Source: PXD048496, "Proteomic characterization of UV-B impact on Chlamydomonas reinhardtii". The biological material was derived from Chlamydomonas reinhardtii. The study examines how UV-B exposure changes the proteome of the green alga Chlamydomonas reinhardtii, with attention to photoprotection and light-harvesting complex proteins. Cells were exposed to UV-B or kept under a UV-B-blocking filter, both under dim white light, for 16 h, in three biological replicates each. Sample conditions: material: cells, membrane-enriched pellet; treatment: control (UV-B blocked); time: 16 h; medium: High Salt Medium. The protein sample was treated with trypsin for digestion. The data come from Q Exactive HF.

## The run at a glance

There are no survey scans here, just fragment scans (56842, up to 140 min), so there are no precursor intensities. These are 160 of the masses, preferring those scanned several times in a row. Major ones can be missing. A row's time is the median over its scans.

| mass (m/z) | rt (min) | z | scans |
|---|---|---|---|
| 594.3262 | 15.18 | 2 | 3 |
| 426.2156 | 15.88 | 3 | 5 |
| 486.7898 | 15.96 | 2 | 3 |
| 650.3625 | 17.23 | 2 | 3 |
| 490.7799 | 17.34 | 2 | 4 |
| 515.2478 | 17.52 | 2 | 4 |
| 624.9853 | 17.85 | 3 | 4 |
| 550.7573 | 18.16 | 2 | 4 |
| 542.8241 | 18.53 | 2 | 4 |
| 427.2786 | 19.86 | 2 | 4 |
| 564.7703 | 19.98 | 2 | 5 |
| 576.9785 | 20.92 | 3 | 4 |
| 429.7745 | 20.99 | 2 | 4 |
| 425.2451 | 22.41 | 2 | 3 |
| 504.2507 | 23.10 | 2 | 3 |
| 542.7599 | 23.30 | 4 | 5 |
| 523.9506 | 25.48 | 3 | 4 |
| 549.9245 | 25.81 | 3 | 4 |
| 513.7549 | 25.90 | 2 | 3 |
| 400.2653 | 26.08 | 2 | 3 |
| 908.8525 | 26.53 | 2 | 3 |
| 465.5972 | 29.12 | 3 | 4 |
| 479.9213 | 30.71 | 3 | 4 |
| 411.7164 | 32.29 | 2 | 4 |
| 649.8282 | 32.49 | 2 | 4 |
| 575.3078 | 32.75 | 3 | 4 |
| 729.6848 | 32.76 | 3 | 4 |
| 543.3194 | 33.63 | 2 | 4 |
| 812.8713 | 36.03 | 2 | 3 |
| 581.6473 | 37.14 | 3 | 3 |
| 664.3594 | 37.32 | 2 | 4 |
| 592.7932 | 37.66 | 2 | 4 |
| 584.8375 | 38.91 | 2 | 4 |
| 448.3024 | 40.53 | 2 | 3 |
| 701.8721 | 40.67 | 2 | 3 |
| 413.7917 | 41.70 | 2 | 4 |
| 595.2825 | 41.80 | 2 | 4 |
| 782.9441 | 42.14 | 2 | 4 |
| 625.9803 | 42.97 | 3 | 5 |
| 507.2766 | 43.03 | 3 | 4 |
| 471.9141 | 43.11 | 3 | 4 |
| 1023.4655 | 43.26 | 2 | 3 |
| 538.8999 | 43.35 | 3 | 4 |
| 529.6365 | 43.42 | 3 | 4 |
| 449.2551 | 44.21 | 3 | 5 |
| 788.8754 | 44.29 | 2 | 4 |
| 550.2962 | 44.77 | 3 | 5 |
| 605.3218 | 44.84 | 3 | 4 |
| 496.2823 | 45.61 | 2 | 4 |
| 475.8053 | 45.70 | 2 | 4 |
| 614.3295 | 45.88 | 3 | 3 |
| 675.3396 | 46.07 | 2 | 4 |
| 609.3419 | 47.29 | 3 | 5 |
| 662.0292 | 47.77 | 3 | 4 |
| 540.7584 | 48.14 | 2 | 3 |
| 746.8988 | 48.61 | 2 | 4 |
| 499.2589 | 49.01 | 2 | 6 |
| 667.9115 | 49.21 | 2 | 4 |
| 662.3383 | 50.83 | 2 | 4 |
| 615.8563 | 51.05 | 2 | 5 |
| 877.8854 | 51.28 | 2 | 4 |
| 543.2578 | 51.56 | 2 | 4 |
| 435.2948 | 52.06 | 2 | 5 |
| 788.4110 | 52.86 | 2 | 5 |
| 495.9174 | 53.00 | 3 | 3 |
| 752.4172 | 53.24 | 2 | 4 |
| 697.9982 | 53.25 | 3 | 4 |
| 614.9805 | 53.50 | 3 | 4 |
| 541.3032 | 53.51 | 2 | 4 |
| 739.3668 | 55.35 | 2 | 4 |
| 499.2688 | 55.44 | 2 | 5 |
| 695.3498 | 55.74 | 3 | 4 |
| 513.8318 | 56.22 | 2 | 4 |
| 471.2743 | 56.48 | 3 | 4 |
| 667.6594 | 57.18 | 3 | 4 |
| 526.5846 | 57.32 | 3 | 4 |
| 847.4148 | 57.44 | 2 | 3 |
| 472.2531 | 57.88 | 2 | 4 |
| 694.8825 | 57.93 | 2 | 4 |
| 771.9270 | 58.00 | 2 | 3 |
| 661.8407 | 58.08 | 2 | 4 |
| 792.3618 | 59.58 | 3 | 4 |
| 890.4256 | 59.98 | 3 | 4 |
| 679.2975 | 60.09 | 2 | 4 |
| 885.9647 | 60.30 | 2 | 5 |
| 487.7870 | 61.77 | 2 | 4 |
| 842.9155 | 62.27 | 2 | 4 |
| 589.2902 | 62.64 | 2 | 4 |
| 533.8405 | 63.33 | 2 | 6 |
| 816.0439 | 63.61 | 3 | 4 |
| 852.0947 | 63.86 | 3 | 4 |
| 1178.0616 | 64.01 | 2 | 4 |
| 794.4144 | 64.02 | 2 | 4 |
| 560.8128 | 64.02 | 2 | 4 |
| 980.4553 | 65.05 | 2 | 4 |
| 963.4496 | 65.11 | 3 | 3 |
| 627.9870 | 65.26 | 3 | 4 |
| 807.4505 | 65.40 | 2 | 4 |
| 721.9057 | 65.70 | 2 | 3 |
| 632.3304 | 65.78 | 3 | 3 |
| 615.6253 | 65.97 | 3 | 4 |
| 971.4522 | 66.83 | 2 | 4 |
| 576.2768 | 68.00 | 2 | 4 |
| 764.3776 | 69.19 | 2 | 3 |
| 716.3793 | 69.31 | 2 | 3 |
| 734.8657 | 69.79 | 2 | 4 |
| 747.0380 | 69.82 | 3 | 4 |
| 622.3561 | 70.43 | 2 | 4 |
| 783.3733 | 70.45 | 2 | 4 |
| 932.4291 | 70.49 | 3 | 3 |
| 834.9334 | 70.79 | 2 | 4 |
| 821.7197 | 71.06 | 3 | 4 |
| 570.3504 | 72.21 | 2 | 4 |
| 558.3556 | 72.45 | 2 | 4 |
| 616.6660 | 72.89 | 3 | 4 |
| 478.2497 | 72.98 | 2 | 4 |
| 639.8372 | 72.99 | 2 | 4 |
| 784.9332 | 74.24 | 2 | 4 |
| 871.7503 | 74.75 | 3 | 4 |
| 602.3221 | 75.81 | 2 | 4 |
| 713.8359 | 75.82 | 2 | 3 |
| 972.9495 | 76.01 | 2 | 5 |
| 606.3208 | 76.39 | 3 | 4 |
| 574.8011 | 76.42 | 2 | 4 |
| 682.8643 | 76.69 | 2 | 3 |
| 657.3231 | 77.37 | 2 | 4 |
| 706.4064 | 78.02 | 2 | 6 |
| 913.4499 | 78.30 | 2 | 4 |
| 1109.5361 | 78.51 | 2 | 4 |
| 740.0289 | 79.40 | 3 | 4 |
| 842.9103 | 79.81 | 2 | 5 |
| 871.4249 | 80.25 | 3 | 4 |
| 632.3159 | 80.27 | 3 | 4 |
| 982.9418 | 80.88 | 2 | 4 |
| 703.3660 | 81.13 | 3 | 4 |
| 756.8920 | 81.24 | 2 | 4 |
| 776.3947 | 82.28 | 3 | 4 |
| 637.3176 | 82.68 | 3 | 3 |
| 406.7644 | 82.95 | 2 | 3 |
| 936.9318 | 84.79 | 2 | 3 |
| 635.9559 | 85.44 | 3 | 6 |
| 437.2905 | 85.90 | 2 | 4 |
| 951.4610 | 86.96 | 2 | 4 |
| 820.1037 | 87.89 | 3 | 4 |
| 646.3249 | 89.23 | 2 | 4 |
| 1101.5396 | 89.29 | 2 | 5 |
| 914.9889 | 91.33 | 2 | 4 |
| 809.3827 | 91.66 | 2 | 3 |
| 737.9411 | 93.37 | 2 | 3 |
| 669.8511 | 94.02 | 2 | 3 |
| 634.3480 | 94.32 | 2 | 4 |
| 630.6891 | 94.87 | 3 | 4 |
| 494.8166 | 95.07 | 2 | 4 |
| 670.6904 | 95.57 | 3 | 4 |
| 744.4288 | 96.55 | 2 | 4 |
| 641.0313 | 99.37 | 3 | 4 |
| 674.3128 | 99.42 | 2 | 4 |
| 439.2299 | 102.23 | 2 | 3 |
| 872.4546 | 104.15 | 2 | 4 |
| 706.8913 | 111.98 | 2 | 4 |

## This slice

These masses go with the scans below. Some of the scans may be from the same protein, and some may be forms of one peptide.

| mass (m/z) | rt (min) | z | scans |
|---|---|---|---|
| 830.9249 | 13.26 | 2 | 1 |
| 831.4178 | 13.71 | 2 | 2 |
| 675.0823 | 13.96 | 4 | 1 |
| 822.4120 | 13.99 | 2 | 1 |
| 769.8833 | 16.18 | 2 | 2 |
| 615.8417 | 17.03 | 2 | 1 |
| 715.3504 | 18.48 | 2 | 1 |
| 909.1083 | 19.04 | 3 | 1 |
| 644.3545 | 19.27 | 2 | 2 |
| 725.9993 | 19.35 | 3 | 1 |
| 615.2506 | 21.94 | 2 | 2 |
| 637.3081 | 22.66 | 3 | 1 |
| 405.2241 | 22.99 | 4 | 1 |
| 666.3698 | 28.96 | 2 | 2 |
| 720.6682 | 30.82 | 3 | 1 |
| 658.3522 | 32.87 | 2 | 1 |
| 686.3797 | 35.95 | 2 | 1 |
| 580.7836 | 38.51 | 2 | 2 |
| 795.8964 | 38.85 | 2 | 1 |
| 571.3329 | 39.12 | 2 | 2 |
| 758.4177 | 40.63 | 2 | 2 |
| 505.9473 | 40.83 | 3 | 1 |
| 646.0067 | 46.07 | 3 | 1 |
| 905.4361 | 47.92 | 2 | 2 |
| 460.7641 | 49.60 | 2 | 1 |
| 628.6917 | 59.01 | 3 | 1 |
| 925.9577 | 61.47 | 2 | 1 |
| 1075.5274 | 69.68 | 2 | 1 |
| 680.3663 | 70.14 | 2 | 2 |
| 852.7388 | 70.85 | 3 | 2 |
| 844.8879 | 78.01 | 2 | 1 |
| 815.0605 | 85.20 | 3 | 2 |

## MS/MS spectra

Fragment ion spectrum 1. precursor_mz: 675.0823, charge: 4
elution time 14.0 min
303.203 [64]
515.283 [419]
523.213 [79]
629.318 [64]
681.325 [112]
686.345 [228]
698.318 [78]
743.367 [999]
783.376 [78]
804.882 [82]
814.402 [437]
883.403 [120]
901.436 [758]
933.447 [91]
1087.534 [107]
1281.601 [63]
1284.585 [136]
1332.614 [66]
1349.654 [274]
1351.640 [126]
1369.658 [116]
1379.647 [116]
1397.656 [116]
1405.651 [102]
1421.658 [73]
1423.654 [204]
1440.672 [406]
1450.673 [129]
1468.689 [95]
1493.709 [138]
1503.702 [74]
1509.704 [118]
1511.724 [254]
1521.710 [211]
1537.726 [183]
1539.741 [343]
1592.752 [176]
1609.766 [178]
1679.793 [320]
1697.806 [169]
Fragment matches: 303.203 y3+; 515.283 y5+; 629.318 y6+; 681.325 b7+; 686.345 y7+; 743.367 y8+; 814.402 y9+; 901.436 y10+; 933.447 b19-H2O++; 1087.534 y12+; 1423.654 b14-NH3+; 1440.672 b14+; 1521.710 b15-H2O+; 1539.741 b15+; 1592.752 b16-H2O+; 1679.793 b17-H2O+; 1697.806 b17+
Match: AASSQVHSDKDLSNVASVSAGGNPDVGK - 90%
Protein: Uncharacterized protein (CHLRE_07g339150v5, A8ITH8)

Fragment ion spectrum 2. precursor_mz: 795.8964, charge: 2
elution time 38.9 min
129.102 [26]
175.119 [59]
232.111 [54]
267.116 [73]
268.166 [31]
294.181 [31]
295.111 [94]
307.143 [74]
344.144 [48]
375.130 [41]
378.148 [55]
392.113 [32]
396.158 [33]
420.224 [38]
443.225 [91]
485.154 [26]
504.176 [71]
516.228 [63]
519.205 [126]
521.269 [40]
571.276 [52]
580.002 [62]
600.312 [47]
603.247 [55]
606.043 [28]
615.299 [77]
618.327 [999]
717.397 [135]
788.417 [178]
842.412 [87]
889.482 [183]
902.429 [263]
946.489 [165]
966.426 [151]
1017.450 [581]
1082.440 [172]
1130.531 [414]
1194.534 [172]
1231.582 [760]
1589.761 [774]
Fragment matches: 129.102 y1-H2O+; 232.111 a2+; 268.166 int. AVP; 307.143 y2+; 344.144 int. VDE; 375.130 int. C[+57.0215]VD; 420.224 y3+; 504.176 int. C[+57.0215]VDE; 521.269 y4+; 600.312 y5-H2O+; 603.247 b5+; 618.327 y5+; 717.397 y6+; 889.482 y8+
Match: VC[+57.0215]VDEVTAVPTLC[+57.0215]K - 99%
Protein: NADH:ubiquinone oxidoreductase 30kDa subunit domain-containing protein (CHLRE_07g327400v5, A8IHL3)

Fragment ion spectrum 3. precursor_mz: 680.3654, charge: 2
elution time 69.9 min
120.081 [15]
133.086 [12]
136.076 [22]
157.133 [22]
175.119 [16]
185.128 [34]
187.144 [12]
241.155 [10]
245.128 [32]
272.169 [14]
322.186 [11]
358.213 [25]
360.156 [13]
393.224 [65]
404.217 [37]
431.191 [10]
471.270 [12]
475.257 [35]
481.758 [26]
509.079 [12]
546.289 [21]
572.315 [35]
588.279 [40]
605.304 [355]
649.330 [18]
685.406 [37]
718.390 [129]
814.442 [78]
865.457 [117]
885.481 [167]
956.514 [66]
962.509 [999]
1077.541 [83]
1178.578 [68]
Fragment matches: 136.076 immonium Y; 175.119 y1+; 241.155 b2+; 272.169 y2+; 404.217 b3+; 471.270 y4+; 475.257 b4+; 546.289 b5+; 572.315 y5+; 685.406 y6+; 814.442 y7+; 885.481 y8+; 956.514 y9+
Match: [+27.9949]-VIYAAELTAQPR - 90%
Protein: Elongation factor Tu, chloroplastic (CHLRE_12g516200v5, A8JHX9)

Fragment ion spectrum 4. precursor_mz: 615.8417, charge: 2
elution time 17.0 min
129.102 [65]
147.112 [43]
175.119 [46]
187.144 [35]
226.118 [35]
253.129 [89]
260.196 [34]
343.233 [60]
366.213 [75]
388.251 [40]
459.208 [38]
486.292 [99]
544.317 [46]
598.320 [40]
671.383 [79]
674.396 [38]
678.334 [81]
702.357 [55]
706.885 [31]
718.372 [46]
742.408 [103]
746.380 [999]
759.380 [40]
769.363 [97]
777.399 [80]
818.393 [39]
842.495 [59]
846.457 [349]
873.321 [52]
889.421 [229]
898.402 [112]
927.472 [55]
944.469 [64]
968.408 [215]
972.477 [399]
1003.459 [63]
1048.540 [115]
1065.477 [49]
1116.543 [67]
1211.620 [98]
Fragment matches: none made
Match: unknown

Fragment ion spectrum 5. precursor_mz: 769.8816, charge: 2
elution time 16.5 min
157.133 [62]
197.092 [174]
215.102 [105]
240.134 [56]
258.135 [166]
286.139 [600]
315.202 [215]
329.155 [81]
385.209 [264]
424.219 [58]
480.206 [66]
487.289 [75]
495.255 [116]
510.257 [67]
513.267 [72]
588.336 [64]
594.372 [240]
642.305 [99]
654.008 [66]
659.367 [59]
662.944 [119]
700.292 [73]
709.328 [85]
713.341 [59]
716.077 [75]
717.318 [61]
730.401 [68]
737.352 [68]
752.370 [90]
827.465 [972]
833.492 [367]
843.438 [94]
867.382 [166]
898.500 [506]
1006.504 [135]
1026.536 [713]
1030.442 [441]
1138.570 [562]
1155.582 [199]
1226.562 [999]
Fragment matches: 157.133 a2+; 510.257 y4+; 717.318 int. PVYNNE; 867.382 y7+; 1030.442 y8+; 1226.562 y10+
Match: AIQPVYNNEYEAK - 90%
Protein: Glycoside hydrolase family 42 N-terminal domain-containing protein (CHLRE_02g117250v5, A0A2K3E3E1)

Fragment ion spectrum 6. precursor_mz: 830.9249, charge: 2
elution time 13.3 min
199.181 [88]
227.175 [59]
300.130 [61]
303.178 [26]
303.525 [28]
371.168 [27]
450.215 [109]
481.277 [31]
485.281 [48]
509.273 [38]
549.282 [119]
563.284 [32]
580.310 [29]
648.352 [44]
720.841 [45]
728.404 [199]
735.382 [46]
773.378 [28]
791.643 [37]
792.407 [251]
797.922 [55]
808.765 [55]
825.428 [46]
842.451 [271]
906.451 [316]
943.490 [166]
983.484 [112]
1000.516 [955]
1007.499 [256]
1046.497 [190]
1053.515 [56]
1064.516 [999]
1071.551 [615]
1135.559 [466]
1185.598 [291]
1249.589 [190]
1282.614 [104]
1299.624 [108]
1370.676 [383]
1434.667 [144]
Fragment matches: 199.181 a2+; 227.175 b2+; 300.130 int. ANN; 303.178 y2+; 371.168 int. ANNA; 450.215 y3+; 485.281 y4-CH4SO+; 509.273 b5-NH3+; 549.282 y4+; 580.310 b6-NH3+; 648.352 y5+; 728.404 y7-CH4SO+; 735.382 y6+; 792.407 y7+; 842.451 y8-CH4SO+; 906.451 y8+; 1000.516 y10-CH4SO+; 1007.499 y9+; 1046.497 y10-H2O+; 1064.516 y10+; 1071.551 y11-CH4SO+; 1135.559 y11+; 1185.598 y12-CH4SO+; 1249.589 y12+; 1370.676 y14-CH4SO+; 1434.667 y14+
Match: LIANNAGTNGSVVM[+15.9949]QR - 99%
Protein: Uncharacterized protein (CHLRE_07g339150v5, A8ITH8)

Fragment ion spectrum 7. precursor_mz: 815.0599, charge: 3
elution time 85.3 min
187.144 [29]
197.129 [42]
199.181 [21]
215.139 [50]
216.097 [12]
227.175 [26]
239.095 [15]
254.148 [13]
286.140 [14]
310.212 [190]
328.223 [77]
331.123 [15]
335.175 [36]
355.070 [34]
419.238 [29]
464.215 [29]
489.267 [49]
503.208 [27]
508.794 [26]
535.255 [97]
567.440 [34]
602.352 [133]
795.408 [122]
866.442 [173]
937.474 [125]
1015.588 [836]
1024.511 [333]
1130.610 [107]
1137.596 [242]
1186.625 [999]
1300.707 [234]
Fragment matches: 216.097 b2+; 331.123 b3+; 335.175 y3+; 464.215 y4+; 503.208 b5+; 535.255 y5+; 795.408 y7+; 866.442 y8+; 937.474 y9+; 1024.511 y10+; 1137.596 y11+
Match: TNDTAGDGTTTATVLSAAFIAEGMK - 90%
Protein: Uncharacterized protein (CHLRE_07g339150v5, A8ITH8)
Probable co-eluting peptide: ITLLGDPTTILAEAAK, charge 2, m/z 813.97; its peaks: 215.139 b2+; 328.223 b3+; 489.267 y5+; 602.352 y6+; 1186.625 y12+

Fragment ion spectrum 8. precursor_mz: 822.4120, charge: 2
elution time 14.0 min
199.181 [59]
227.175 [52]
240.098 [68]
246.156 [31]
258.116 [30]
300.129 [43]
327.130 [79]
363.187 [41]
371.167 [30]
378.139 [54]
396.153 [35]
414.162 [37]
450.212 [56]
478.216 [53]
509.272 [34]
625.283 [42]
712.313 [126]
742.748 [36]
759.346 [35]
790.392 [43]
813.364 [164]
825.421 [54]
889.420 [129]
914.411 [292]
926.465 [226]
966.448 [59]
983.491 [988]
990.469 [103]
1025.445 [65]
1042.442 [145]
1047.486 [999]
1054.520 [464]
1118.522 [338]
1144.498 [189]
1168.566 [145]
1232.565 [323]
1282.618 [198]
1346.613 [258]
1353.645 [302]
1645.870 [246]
Compared with scan 6, this peptide measures about 17.03 Da lighter. The peaks in common include that scan's b2+ and y3+. Shifted by that mass: scan 6's y8+ to 889.420, y9+ to 990.469, y10+ to 1047.486, y11+ to 1118.522, y12+ to 1232.565.
Fragment matches: 199.181 a2+; 227.175 b2+; 300.129 int. ANN; 327.130 int. AGTN[-17.0265]; 371.167 int. ANNA; 450.212 y3+; 509.272 b5-NH3+; 825.421 y8-CH4SO+; 889.420 y8+; 926.465 y9-CH4SO+; 983.491 y10-CH4SO+; 990.469 y9+; 1047.486 y10+; 1054.520 y11-CH4SO+; 1118.522 y11+; 1168.566 y12-CH4SO+; 1232.565 y12+; 1282.618 y13-CH4SO+; 1346.613 y13+; 1353.645 y14-CH4SO+
Match: LIANNAGTN[-17.0265]GSVVM[+15.9949]QR - 65%
Protein: Uncharacterized protein (CHLRE_07g339150v5, A8ITH8), if the peptide is right

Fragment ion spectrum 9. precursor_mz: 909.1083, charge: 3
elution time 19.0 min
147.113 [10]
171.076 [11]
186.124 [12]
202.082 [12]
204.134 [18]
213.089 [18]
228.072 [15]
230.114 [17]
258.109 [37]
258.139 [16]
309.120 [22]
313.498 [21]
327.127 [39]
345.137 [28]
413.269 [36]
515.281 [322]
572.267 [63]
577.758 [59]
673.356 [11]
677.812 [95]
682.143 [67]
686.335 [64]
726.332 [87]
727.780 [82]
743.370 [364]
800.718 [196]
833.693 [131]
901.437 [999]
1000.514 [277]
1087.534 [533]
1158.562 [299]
Relative to scan 1, the neutral mass is about 28.00 Da heavier. Recurring here: that scan's y5+, y7+, y8+, y10+ and y12+.
Fragment matches: 147.113 y1+; 171.076 b2+; 186.124 y2-H2O+; 202.082 int. SN; 204.134 y2+; 230.114 a3+; 258.109 b3+; 327.127 b4-H2O+; 345.137 b4+; 515.281 y5+; 572.267 b6+; 577.758 b11++; 677.812 b13++; 686.335 y7+; 726.332 y8-NH3+; 743.370 y8+; 901.437 y10+; 1000.514 y11+; 1087.534 y12+; 1158.562 y13+
Match: [+27.9949]-AASSQVHSDKDLSNVASVSAGGNPDVGK - 90%
Protein: Uncharacterized protein (CHLRE_07g339150v5, A8ITH8)

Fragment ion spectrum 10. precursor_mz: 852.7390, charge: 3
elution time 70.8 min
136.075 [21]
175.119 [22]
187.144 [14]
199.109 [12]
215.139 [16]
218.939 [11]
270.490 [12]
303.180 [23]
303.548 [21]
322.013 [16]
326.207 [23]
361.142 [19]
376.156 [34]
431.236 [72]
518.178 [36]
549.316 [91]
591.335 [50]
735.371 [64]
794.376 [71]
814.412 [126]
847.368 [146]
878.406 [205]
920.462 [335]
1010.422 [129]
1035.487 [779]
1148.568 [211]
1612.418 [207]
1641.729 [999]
Fragment matches: 136.075 immonium Y; 175.119 y1+; 187.144 a2+; 215.139 b2+; 303.180 y3+; 549.316 y5+; 735.371 y7+; 847.368 b8+; 920.462 y9+; 1010.422 b9+; 1035.487 y10+; 1148.568 y11+
Match: TIC[+57.0215]ASQGEYIVDALN[+0.9840]GQADFVGAR - 90%
Protein: Pherophorin domain-containing protein (CHLRE_17g710300v5, A0A2K3CPL3)

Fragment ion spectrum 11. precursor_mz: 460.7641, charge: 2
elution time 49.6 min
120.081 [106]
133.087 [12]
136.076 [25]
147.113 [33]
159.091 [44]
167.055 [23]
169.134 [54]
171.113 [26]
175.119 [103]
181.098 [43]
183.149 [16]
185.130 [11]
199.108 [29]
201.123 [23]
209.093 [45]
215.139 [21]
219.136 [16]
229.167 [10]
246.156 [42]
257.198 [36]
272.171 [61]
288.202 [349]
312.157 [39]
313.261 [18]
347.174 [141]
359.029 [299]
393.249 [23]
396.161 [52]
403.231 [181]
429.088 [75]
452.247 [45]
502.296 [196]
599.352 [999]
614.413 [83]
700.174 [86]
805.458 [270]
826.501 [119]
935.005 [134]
Fragment matches: 175.119 y1+; 181.098 a2+; 209.093 b2+; 288.202 y2+; 312.157 int. PVD; 403.231 y3+; 452.247 precursor-NH3++; 502.296 y4+; 599.352 y5+
Match: [-17.0265]-QPIPVDLR - 99%
Protein: Ribosomal protein L1 (CHLRE_07g314100v5, A8I645)

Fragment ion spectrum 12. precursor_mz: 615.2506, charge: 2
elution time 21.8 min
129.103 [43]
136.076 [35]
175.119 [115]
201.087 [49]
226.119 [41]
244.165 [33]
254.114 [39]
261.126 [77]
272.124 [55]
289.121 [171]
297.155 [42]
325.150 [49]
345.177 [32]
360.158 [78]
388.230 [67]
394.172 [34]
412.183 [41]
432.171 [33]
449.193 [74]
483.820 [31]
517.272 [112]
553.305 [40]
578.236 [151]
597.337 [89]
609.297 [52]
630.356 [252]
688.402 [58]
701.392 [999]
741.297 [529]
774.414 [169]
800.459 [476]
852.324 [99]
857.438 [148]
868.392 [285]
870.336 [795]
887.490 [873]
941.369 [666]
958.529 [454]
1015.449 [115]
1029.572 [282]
Fragment matches: 136.076 immonium Y; 175.119 y1+; 261.126 a2+; 289.121 b2+; 360.158 b3+; 432.171 y3-NH3+; 449.193 y3+; 578.236 y4+; 741.297 y5+; 852.324 y6-H2O+; 870.336 y6+; 941.369 y7+
Match: [+27.9949]-M[+15.9949]LAEYENC[+57.0215]R - 75%
Protein: Uncharacterized protein (CHLRE_07g339150v5, A8ITH8), if the peptide is right

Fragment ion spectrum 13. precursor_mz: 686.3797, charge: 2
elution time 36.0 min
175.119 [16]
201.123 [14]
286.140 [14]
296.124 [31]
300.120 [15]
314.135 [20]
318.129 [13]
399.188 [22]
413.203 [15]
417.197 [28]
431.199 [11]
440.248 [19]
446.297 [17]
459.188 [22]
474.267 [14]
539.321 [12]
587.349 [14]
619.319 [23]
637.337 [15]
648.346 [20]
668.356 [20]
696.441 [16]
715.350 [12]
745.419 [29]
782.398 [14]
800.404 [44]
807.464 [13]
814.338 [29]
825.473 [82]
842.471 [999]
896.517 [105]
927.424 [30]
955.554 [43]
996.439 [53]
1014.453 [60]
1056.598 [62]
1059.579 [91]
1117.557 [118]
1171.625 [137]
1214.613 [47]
Fragment matches: 175.119 y1+; 201.123 b2+; 300.120 int. TDT-H2O; 318.129 int. TDT; 399.188 b4-H2O+; 417.197 b4+; 440.248 int. PSALA; 474.267 y4+; 539.321 int. PSALAV; 587.349 y5+; 745.419 y7+; 842.471 y8+; 955.554 y9+; 1056.598 y10+; 1171.625 y11+
Match: VTDTLPSALAVER - 99%
Protein: fructose-bisphosphate aldolase (CHLRE_02g093450v5, A8I9H5)

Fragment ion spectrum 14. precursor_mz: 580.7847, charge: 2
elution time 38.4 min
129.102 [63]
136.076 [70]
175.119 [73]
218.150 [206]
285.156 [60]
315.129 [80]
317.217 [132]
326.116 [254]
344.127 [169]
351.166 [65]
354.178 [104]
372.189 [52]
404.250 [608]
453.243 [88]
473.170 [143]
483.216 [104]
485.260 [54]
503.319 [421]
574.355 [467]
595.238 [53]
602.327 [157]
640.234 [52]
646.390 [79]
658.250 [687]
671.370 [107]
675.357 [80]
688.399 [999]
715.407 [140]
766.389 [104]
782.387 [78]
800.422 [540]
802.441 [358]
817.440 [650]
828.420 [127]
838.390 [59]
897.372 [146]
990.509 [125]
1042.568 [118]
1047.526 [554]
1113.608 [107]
Fragment matches: 129.102 y1-H2O+; 218.150 y2+; 285.156 int. NAV; 315.129 int. ENA; 317.217 y3+; 326.116 b3-H2O+; 344.127 b3+; 372.189 int. NAVS; 404.250 y4+; 473.170 b4+; 503.319 y5+; 574.355 y6+; 640.234 b6-H2O+; 658.250 b6+; 671.370 y7-NH3+; 688.399 y7+; 800.422 y8-NH3+; 817.440 y8+
Match: C[+39.9949]SLENAVSVAK - 70%
Protein: Uncharacterized protein (CHLRE_07g339150v5, A8ITH8), if the peptide is right

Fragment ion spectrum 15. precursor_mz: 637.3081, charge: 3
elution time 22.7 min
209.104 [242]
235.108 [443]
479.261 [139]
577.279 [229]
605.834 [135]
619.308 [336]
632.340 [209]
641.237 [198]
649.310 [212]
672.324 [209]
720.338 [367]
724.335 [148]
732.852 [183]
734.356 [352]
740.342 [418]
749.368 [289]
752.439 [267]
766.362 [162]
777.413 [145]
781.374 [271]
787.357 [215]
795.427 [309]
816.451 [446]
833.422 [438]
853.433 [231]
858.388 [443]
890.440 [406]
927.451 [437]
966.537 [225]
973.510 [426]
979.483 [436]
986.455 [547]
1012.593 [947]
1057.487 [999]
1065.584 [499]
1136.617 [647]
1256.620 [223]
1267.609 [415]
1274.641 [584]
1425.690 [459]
Fragment matches: 577.279 y12-NH3++; 672.324 y6+; 740.342 b7+; 787.357 y7+; 853.433 b8+; 858.388 y8+; 986.455 y10+; 1057.487 y11+; 1267.609 y13+
Match: VDEGLEPLAGAADGETHTK - 90%
Protein: fructose-bisphosphate aldolase (CHLRE_02g093450v5, A8I9H5)

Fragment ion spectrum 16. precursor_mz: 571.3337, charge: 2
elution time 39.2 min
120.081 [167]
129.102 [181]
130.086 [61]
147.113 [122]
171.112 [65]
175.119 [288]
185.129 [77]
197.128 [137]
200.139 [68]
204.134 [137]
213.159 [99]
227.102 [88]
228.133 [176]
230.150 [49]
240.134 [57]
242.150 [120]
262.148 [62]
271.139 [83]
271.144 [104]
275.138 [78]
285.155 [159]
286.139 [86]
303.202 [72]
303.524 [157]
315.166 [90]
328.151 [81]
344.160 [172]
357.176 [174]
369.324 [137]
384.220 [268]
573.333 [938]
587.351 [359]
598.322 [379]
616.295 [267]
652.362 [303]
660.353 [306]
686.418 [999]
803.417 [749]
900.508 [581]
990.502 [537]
Fragment matches: 129.102 y1-H2O+; 130.086 y1-NH3+; 147.113 y1+; 204.134 y2+; 242.150 b3+; 271.139 int. VGN; 285.155 int. GNL; 286.139 int. AVD; 303.202 y3+; 357.176 b4+; 587.351 y6+; 686.418 y7+; 900.508 y9+
Match: AAVDVVGNLVGK - 99%
Protein: ADP,ATP carrier protein (CHLRE_13g581400v5, A0A2K3D0D7)

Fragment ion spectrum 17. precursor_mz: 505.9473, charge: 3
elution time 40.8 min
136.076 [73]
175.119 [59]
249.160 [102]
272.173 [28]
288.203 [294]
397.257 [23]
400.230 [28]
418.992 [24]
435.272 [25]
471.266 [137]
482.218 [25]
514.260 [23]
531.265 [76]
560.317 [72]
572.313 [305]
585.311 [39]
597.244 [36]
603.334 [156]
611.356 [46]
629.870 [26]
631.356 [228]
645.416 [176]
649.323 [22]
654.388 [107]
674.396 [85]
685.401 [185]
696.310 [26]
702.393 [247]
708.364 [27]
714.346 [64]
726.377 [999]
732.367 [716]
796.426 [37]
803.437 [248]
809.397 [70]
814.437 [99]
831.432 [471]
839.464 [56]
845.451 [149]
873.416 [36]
Against scan 3, this peptide measures about 156.10 Da heavier. The peaks in common include scan 3's y1+, y2+, y4+, y5+, y6+ and y7+. Moved by the same mass: that scan's b2+ to 397.257 (b3+ here), b3+ to 560.317 (b4+ here), b4+ to 631.356 (b5+ here), b5+ to 702.393 (b6+ here).
Fragment matches: 136.076 immonium Y; 175.119 y1+; 272.173 y2+; 397.257 b3+; 400.230 y3+; 471.266 y4+; 560.317 b4+; 572.313 y5+; 631.356 b5+; 674.396 a6+; 685.401 y6+; 702.393 b6+; 796.426 y7-H2O+; 803.437 a7+; 814.437 y7+; 831.432 b7+
Match: [+27.9949]-RVIYAAELTAQPR - 80%
Protein: Elongation factor Tu, chloroplastic (CHLRE_12g516200v5, A8JHX9), if the peptide is right

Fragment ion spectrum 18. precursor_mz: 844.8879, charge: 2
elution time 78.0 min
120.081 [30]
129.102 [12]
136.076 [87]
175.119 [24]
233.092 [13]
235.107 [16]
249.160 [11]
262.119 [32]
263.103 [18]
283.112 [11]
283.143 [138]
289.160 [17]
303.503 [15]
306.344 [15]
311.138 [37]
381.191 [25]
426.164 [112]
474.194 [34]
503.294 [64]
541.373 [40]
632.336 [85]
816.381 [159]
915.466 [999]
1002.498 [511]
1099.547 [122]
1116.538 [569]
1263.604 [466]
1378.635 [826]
Fragment matches: 120.081 immonium F; 136.076 immonium Y; 175.119 y1+; 235.107 int. FD-CO; 262.119 int. FN; 263.103 int. FD; 283.143 a2+; 289.160 y2+; 311.138 b2+; 426.164 b3+; 503.294 y4+; 632.336 y5+; 915.466 y7+; 1002.498 y8+; 1116.538 y9+; 1263.604 y10+; 1378.635 y11+
Match: YFDFNSPWETLNR - 99%
Protein: NADH:ubiquinone oxidoreductase 30kDa subunit domain-containing protein (CHLRE_07g327400v5, A8IHL3)

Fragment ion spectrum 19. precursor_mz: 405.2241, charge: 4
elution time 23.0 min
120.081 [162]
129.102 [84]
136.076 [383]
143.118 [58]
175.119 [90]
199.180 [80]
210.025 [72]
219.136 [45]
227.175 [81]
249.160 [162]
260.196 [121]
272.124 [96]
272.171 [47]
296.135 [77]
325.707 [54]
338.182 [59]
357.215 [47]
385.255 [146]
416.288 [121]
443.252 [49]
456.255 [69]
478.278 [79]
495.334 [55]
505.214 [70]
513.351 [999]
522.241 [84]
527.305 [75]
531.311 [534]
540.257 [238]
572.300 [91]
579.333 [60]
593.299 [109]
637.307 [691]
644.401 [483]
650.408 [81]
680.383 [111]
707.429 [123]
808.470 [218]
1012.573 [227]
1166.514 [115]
Fragment matches: 120.081 immonium F; 129.102 y1-H2O+; 136.076 immonium Y; 199.180 a2+; 227.175 b2+; 296.135 int. TGH; 325.707 y5++; 443.252 b4+; 478.278 y8++; 513.351 y4+; 637.307 y11-NH3++; 650.408 y5+; 707.429 y6+; 808.470 y7+; 1012.573 y9+
Match: ILTDYGFTGHPLRK - 99%
Protein: NADH:ubiquinone oxidoreductase 30kDa subunit domain-containing protein (CHLRE_07g327400v5, A8IHL3)

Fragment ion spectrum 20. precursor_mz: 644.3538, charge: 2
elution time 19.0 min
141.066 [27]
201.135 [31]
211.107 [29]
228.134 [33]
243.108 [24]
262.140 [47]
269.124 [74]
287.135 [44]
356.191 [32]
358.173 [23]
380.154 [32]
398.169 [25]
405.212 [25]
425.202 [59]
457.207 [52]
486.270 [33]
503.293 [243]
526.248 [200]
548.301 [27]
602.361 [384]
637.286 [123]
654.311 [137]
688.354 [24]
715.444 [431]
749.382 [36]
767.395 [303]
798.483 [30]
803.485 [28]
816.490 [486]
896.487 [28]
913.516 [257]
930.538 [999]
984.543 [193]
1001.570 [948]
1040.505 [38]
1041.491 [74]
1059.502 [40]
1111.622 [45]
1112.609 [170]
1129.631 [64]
Fragment matches: 141.066 b2-H2O+; 269.124 b3-H2O+; 287.135 b3+; 358.173 b4+; 486.270 y4-NH3+; 503.293 y4+; 602.361 y5+; 715.444 y6+; 798.483 y7-H2O+; 816.490 y7+; 913.516 y8-NH3+; 930.538 y8+; 984.543 y9-NH3+; 1001.570 y9+; 1111.622 y10-H2O+; 1112.609 y10-NH3+; 1129.631 y10+
Match: GTQANTLVTNIR - 99%
Protein: Elongation factor Tu, chloroplastic (CHLRE_12g516200v5, A8JHX9)
Probable co-eluting peptide: LNQYLQTYDK, charge 2, m/z 643.32; its peaks: 228.134 b2+; 262.140 y2+; 356.191 b3+; 425.202 y3+; 526.248 y4+; 654.311 y5+; 767.395 y6+

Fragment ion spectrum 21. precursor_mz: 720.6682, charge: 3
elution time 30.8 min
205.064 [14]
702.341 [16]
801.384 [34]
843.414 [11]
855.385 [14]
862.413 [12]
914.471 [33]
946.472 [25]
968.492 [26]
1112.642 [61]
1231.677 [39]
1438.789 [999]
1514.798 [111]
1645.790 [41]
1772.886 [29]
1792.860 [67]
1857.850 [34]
Fragment matches: 205.064 b2+; 1645.790 y14-CH4SO+; 1792.860 y15-CH4SO+
Match: GM[+15.9949]VFEEMQRPGTPM[+15.9949]YNIK - 30% / GM[+15.9949]VFEEM[+15.9949]QRPGTPMYNIK - 25%
Protein: Elongation factor Tu, chloroplastic (CHLRE_12g516200v5, A8JHX9), if the peptide is right

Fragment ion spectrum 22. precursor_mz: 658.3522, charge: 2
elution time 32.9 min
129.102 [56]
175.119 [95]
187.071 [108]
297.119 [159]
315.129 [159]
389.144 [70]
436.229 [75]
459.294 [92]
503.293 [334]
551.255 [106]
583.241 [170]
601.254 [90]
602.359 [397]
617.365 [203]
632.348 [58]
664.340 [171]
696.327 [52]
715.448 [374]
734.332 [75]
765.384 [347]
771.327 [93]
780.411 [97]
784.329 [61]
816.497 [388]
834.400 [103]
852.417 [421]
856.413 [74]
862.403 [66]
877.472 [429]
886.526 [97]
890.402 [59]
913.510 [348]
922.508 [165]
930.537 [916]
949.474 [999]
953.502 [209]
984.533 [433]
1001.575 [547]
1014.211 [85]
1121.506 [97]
Compared with scan 20, the neutral mass is about 28.00 Da heavier. The peaks in common include that scan's y4+, y5+, y6+, y7+, y8+ and y9+. Shifted by that mass: scan 20's b3+ to 315.129.
Fragment matches: 175.119 y1+; 187.071 b2+; 297.119 b3-H2O+; 315.129 b3+; 503.293 y4+; 583.241 b6-H2O+; 601.254 b6+; 602.359 y5+; 696.327 b7-H2O+; 715.448 y6+; 816.497 y7+; 913.510 y8-NH3+; 930.537 y8+; 1001.575 y9+
Match: [+27.9949]-GTQANTLVTNIR - 80%
Protein: Elongation factor Tu, chloroplastic (CHLRE_12g516200v5, A8JHX9), if the peptide is right

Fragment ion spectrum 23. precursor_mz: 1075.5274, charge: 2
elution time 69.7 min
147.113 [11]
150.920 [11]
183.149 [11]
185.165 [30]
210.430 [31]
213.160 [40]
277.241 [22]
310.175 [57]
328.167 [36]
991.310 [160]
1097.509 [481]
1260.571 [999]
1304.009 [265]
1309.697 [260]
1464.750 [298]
Fragment matches: 147.113 y1+; 185.165 a2+; 213.160 b2+; 310.175 y2+; 1097.509 y10+; 1260.571 y11+
Match: VLAPTFNFYGTDDQSAIYK - 90%
Protein: Pherophorin domain-containing protein (CHLRE_17g710300v5, A0A2K3CPL3)

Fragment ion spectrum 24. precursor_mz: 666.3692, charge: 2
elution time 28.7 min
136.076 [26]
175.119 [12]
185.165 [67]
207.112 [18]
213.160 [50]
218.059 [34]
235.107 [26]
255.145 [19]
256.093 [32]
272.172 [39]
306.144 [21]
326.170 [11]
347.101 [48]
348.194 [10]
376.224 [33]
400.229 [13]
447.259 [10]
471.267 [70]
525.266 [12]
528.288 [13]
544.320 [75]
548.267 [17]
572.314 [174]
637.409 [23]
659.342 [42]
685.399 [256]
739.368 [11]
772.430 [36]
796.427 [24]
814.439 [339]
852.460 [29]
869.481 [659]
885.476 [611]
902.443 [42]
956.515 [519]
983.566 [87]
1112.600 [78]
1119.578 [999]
Relative to scan 3, this peptide measures about 27.99 Da lighter. Recurring here: that scan's y1+, y2+, y4+, y5+, y6+, y7+, y8+ and y9+. Moved by the same mass: that scan's b2+ to 213.160, b3+ to 376.224, b4+ to 447.259.
Fragment matches: 136.076 immonium Y; 175.119 y1+; 185.165 a2+; 207.112 int. YA-CO; 213.160 b2+; 235.107 int. YA; 255.145 y2-NH3+; 272.172 y2+; 306.144 int. YAA; 348.194 int. IYA; 376.224 b3+; 400.229 y3+; 447.259 b4+; 471.267 y4+; 572.314 y5+; 685.399 y6+; 796.427 y7-H2O+; 814.439 y7+; 885.476 y8+; 956.515 y9+; 1119.578 y10+
Match: VIYAAELTAQPR - 99%
Protein: Elongation factor Tu, chloroplastic (CHLRE_12g516200v5, A8JHX9)
Probable co-eluting peptide: GC[+57.0215]ELPLDQAVAR, charge 2, m/z 664.83; its peaks: 218.059 b2+; 347.101 b3+; 544.320 y5+; 659.342 y6+; 772.430 y7+; 869.481 y8+

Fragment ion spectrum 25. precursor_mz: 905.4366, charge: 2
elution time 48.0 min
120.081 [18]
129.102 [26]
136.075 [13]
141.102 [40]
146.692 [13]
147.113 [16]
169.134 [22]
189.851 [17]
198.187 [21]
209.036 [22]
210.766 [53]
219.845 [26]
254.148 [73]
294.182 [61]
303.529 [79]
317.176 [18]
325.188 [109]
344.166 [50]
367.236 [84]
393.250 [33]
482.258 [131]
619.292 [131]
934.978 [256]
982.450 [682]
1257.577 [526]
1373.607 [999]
Fragment matches: 120.081 immonium F; 129.102 y1-H2O+; 141.102 a2+; 147.113 y1+; 254.148 int. PVG; 294.182 y2+; 325.188 b4+; 367.236 int. PVGL; 1257.577 y12+
Match: APVGLDTSSPSSGSSWFK - 90%
Protein: Uncharacterized protein (CHLRE_06g296500v5, A8IPD5)

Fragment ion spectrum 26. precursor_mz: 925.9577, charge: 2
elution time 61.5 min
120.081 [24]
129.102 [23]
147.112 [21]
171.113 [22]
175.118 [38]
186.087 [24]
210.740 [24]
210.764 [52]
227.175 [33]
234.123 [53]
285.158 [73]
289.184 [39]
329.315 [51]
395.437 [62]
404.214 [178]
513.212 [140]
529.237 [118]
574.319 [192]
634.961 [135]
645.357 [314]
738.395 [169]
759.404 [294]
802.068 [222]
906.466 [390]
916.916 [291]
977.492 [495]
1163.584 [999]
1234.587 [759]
Fragment matches: 120.081 immonium F; 129.102 y1-H2O+; 147.112 y1+; 171.113 b2+; 186.087 int. NA; 285.158 b3+; 289.184 y3+; 404.214 y4+; 529.237 b5-NH3+; 574.319 y6+; 645.357 y7+; 759.404 y8+; 906.466 y9+; 977.492 y10+; 1163.584 y12+; 1234.587 y13+
Match: LGNFNAAADAFNAGIDAAK - 99%
Protein: Uncharacterized protein (CHLRE_06g296500v5, A8IPD5)

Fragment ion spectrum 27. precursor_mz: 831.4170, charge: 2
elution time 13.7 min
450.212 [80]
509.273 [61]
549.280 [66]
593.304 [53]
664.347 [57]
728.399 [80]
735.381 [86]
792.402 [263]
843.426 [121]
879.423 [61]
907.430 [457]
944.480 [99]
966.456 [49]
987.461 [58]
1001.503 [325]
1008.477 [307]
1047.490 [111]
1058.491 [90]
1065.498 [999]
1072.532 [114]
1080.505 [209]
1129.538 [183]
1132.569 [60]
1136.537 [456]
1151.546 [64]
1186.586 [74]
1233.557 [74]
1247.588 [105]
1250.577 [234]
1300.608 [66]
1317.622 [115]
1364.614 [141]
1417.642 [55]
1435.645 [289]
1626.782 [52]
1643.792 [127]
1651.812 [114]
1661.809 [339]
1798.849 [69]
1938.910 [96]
Relative to scan 6, the neutral mass is about 0.98 Da heavier. The peaks in common include that scan's y3+, y4+, y6+ and y7+. Shifted by that mass: that scan's y8+ to 907.430, y9+ to 1008.477, y10+ to 1065.498, y11+ to 1136.537, y12+ to 1250.577.
Fragment matches: 450.212 y3+; 509.273 b5-NH3+; 549.280 y4+; 728.399 y7-CH4SO+; 735.381 y6+; 792.402 y7+; 843.426 y8-CH4SO+; 907.430 y8+; 944.480 y9-CH4SO+; 1001.503 y10-CH4SO+; 1008.477 y9+; 1047.490 y10-H2O+; 1065.498 y10+; 1072.532 y11-CH4SO+; 1136.537 y11+; 1186.586 y12-CH4SO+; 1233.557 y12-NH3+; 1250.577 y12+; 1364.614 y13+; 1417.642 y14-H2O+; 1435.645 y14+
Match: LIANNAGTN[+0.9840]GSVVM[+15.9949]QR - 99%
Protein: Uncharacterized protein (CHLRE_07g339150v5, A8ITH8)

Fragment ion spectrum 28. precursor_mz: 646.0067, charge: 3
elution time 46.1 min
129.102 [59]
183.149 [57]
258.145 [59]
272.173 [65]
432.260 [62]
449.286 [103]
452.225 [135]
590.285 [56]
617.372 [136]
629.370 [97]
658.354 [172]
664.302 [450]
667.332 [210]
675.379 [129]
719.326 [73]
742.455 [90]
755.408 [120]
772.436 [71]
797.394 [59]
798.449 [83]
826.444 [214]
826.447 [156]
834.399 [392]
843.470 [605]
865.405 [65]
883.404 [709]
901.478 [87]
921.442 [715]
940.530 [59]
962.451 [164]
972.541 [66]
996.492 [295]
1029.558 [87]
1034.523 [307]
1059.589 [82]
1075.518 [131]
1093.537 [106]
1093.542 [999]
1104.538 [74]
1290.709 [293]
Fragment matches: 590.285 int. PLSEY; 658.354 b6-NH3+; 667.332 y5+; 675.379 b6+; 719.326 int. PLSEYE; 755.408 b7-NH3+; 772.436 b7+; 826.444 b8-NH3+; 843.470 b8+; 865.405 y7-H2O+; 883.404 y7+; 940.530 b9+; 996.492 y8+; 1093.542 y9+
Match: KGLKPEPAPLSEYEDKL + a sodium ion in place of a proton (+21.982 Da) (site open) - 40%
Protein: Elongation factor Tu, chloroplastic (CHLRE_12g516200v5, A8JHX9), if the peptide is right

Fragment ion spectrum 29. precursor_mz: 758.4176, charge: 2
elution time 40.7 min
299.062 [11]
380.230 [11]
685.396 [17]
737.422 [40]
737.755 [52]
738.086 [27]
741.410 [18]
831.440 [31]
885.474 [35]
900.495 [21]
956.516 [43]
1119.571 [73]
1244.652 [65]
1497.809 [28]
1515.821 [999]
Fragment matches: 380.230 b3-NH3+; 685.396 y6+; 831.440 b7+; 885.474 y8+; 956.516 y9+; 1119.571 y10+; 1244.652 b11+; 1515.821 precursor+
Match: [+27.9949]-RVIYAAELTAQPR - 35%
Protein: Elongation factor Tu, chloroplastic (CHLRE_12g516200v5, A8JHX9), if the peptide is right

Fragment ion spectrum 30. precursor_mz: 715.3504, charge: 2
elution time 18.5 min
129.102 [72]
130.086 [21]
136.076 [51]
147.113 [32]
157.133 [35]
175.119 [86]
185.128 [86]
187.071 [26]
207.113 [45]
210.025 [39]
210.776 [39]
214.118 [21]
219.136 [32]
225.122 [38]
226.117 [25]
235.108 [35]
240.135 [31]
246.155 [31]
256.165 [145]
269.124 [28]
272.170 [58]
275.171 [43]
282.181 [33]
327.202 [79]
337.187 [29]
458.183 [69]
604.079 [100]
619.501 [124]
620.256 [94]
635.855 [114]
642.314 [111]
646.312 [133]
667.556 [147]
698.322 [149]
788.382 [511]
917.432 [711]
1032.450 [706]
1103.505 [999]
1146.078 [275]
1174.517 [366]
Fragment matches: 157.133 a2+; 175.119 y1+; 185.128 b2+; 187.071 int. AD; 214.118 int. AAA; 246.155 y2+; 256.165 b3+; 327.202 b4+; 642.314 b7+; 646.312 y6+; 788.382 y8+; 917.432 y9+; 1032.450 y10+; 1103.505 y11+; 1174.517 y12+
Match: ALAAADEAAAEAEAR - 99%
Protein: Uncharacterized protein (CHLRE_12g500400v5, A0A2K3D3B3)

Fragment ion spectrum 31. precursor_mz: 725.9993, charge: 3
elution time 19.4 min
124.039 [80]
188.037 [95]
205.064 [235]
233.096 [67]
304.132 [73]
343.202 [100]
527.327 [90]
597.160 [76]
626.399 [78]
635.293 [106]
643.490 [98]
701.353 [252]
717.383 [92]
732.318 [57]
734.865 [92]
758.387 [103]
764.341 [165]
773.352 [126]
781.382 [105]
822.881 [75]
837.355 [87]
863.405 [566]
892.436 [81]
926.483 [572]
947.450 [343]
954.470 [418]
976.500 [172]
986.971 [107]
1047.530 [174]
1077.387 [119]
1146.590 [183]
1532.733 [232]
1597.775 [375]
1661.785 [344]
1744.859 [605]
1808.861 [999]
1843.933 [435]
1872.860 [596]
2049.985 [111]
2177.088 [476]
Fragment matches: 205.064 b2+; 304.132 b3+; 863.405 y14++; 1872.860 y15+
Match: GM[+15.9949]VFEEMQRPGTPM[+31.9898]YNIK - 20% / GM[+15.9949]VFEEM[+31.9898]QRPGTPMYNIK - 5%
Protein: Elongation factor Tu, chloroplastic (CHLRE_12g516200v5, A8JHX9), if the peptide is right

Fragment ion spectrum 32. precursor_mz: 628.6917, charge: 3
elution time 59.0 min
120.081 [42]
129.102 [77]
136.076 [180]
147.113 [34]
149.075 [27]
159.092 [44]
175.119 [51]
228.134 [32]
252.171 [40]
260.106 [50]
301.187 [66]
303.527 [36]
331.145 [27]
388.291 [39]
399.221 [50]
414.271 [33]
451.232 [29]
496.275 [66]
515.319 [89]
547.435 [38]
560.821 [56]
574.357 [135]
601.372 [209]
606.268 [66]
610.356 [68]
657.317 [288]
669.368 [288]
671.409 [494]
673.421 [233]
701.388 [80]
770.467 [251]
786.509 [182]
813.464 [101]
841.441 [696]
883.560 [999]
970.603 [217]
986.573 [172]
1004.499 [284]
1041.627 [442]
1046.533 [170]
Fragment matches: 129.102 y1-H2O+; 147.113 y1+; 228.134 int. AGV; 260.106 b2+; 301.187 y3+; 331.145 b3+; 414.271 y4+; 515.319 y5+; 671.409 y7+; 1041.627 y11+
Match: MQAGVDKLATVVGVTIGPK - 99%
Protein: Uncharacterized protein (CHLRE_07g339150v5, A8ITH8)

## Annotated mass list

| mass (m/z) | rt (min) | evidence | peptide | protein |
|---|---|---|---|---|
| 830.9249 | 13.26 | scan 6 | LIANNAGTNGSVVM[+15.9949]QR | Uncharacterized protein (A8ITH8) |
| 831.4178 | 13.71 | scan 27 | LIANNAGTN[+0.9840]GSVVM[+15.9949]QR | Uncharacterized protein (A8ITH8) |
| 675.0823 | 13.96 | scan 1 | AASSQVHSDKDLSNVASVSAGGNPDVGK | Uncharacterized protein (A8ITH8) |
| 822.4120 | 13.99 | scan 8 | LIANNAGTN[-17.0265]GSVVM[+15.9949]QR (uncertain) | Uncharacterized protein (A8ITH8), if the peptide is right |
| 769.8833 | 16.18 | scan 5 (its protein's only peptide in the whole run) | AIQPVYNNEYEAK | Glycoside hydrolase family 42 N-terminal domain-containing protein (A0A2K3E3E1) (rests on one peptide) |
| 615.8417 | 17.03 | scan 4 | no label | - |
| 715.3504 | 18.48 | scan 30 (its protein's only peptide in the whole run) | ALAAADEAAAEAEAR | Uncharacterized protein (A0A2K3D3B3) (rests on one peptide) |
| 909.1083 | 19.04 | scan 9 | [+27.9949]-AASSQVHSDKDLSNVASVSAGGNPDVGK | Uncharacterized protein (A8ITH8) |
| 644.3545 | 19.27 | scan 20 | GTQANTLVTNIR | Elongation factor Tu, chloroplastic (A8JHX9) |
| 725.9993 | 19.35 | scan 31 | GM[+15.9949]VFEEMQRPGTPM[+31.9898]YNIK (only a guess) | Elongation factor Tu, chloroplastic (A8JHX9), if the peptide is right |
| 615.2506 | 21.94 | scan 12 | [+27.9949]-M[+15.9949]LAEYENC[+57.0215]R (uncertain) | Uncharacterized protein (A8ITH8), if the peptide is right |
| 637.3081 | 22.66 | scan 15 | VDEGLEPLAGAADGETHTK | fructose-bisphosphate aldolase (A8I9H5) |
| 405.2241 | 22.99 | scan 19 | ILTDYGFTGHPLRK | NADH:ubiquinone oxidoreductase 30kDa subunit domain-containing protein (A8IHL3) |
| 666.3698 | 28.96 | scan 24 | VIYAAELTAQPR | Elongation factor Tu, chloroplastic (A8JHX9) |
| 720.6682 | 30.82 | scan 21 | GM[+15.9949]VFEEMQRPGTPM[+15.9949]YNIK (only a guess) | Elongation factor Tu, chloroplastic (A8JHX9), if the peptide is right |
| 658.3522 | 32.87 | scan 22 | [+27.9949]-GTQANTLVTNIR (uncertain) | Elongation factor Tu, chloroplastic (A8JHX9), if the peptide is right |
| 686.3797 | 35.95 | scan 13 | VTDTLPSALAVER | fructose-bisphosphate aldolase (A8I9H5) |
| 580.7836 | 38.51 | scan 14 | C[+39.9949]SLENAVSVAK (uncertain) | Uncharacterized protein (A8ITH8), if the peptide is right |
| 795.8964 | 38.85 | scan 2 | VC[+57.0215]VDEVTAVPTLC[+57.0215]K | NADH:ubiquinone oxidoreductase 30kDa subunit domain-containing protein (A8IHL3) |
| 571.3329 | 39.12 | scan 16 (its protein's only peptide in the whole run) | AAVDVVGNLVGK | ADP,ATP carrier protein (A0A2K3D0D7) (rests on one peptide) |
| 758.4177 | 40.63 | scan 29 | [+27.9949]-RVIYAAELTAQPR (only a guess) | Elongation factor Tu, chloroplastic (A8JHX9), if the peptide is right |
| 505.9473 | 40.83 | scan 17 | [+27.9949]-RVIYAAELTAQPR (uncertain) | Elongation factor Tu, chloroplastic (A8JHX9), if the peptide is right |
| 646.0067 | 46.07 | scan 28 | KGLKPEPAPLSEYEDKL and a sodium ion in place of a proton (+21.982 Da), position not fixed by the fragments (only a guess) | Elongation factor Tu, chloroplastic (A8JHX9), if the peptide is right |
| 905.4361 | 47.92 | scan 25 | APVGLDTSSPSSGSSWFK | Uncharacterized protein (A8IPD5) |
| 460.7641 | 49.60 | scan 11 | [-17.0265]-QPIPVDLR | Ribosomal protein L1 (A8I645) |
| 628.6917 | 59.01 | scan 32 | MQAGVDKLATVVGVTIGPK | Uncharacterized protein (A8ITH8) |
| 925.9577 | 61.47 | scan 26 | LGNFNAAADAFNAGIDAAK | Uncharacterized protein (A8IPD5) |
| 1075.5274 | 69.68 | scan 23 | VLAPTFNFYGTDDQSAIYK | Pherophorin domain-containing protein (A0A2K3CPL3) |
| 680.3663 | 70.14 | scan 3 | [+27.9949]-VIYAAELTAQPR | Elongation factor Tu, chloroplastic (A8JHX9) |
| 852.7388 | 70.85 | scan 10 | TIC[+57.0215]ASQGEYIVDALN[+0.9840]GQADFVGAR | Pherophorin domain-containing protein (A0A2K3CPL3) |
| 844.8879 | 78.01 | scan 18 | YFDFNSPWETLNR | NADH:ubiquinone oxidoreductase 30kDa subunit domain-containing protein (A8IHL3) |
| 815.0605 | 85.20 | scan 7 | TNDTAGDGTTTATVLSAAFIAEGMK | Uncharacterized protein (A8ITH8) |

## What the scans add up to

- Scans 1, 6, 7, 9, 27 and 32: 4 peptides of Uncharacterized protein (CHLRE_07g339150v5, A8ITH8). These scans cover residues 47-65, 112-136, 164-191 and 486-501 of its 577 residues. Scans 8, 12 and 14 may belong here too.
- Scans 2, 18 and 19: 3 peptides of NADH:ubiquinone oxidoreductase 30kDa subunit domain-containing protein (CHLRE_07g327400v5, A8IHL3). These scans cover residues 183-196, 225-238 and 270-282 of its 282 residues.
- Scans 3, 20 and 24: 2 peptides of Elongation factor Tu, chloroplastic (CHLRE_12g516200v5, A8JHX9). These scans cover residues 715-726 and 815-826 of its 845 residues. Scans 17, 21, 22, 28, 29 and 31 may belong here too.
- Scans 10 and 23: 2 peptides of Pherophorin domain-containing protein (CHLRE_17g710300v5, A0A2K3CPL3). These scans cover residues 135-153 and 322-345 of its 763 residues.
- Scans 13 and 15: 2 peptides of fructose-bisphosphate aldolase (CHLRE_02g093450v5, A8I9H5). These scans cover residues 97-115 and 143-155 of its 370 residues.
- Scans 25 and 26: 2 peptides of Uncharacterized protein (CHLRE_06g296500v5, A8IPD5). These scans cover residues 2-19 and 347-365 of its 652 residues.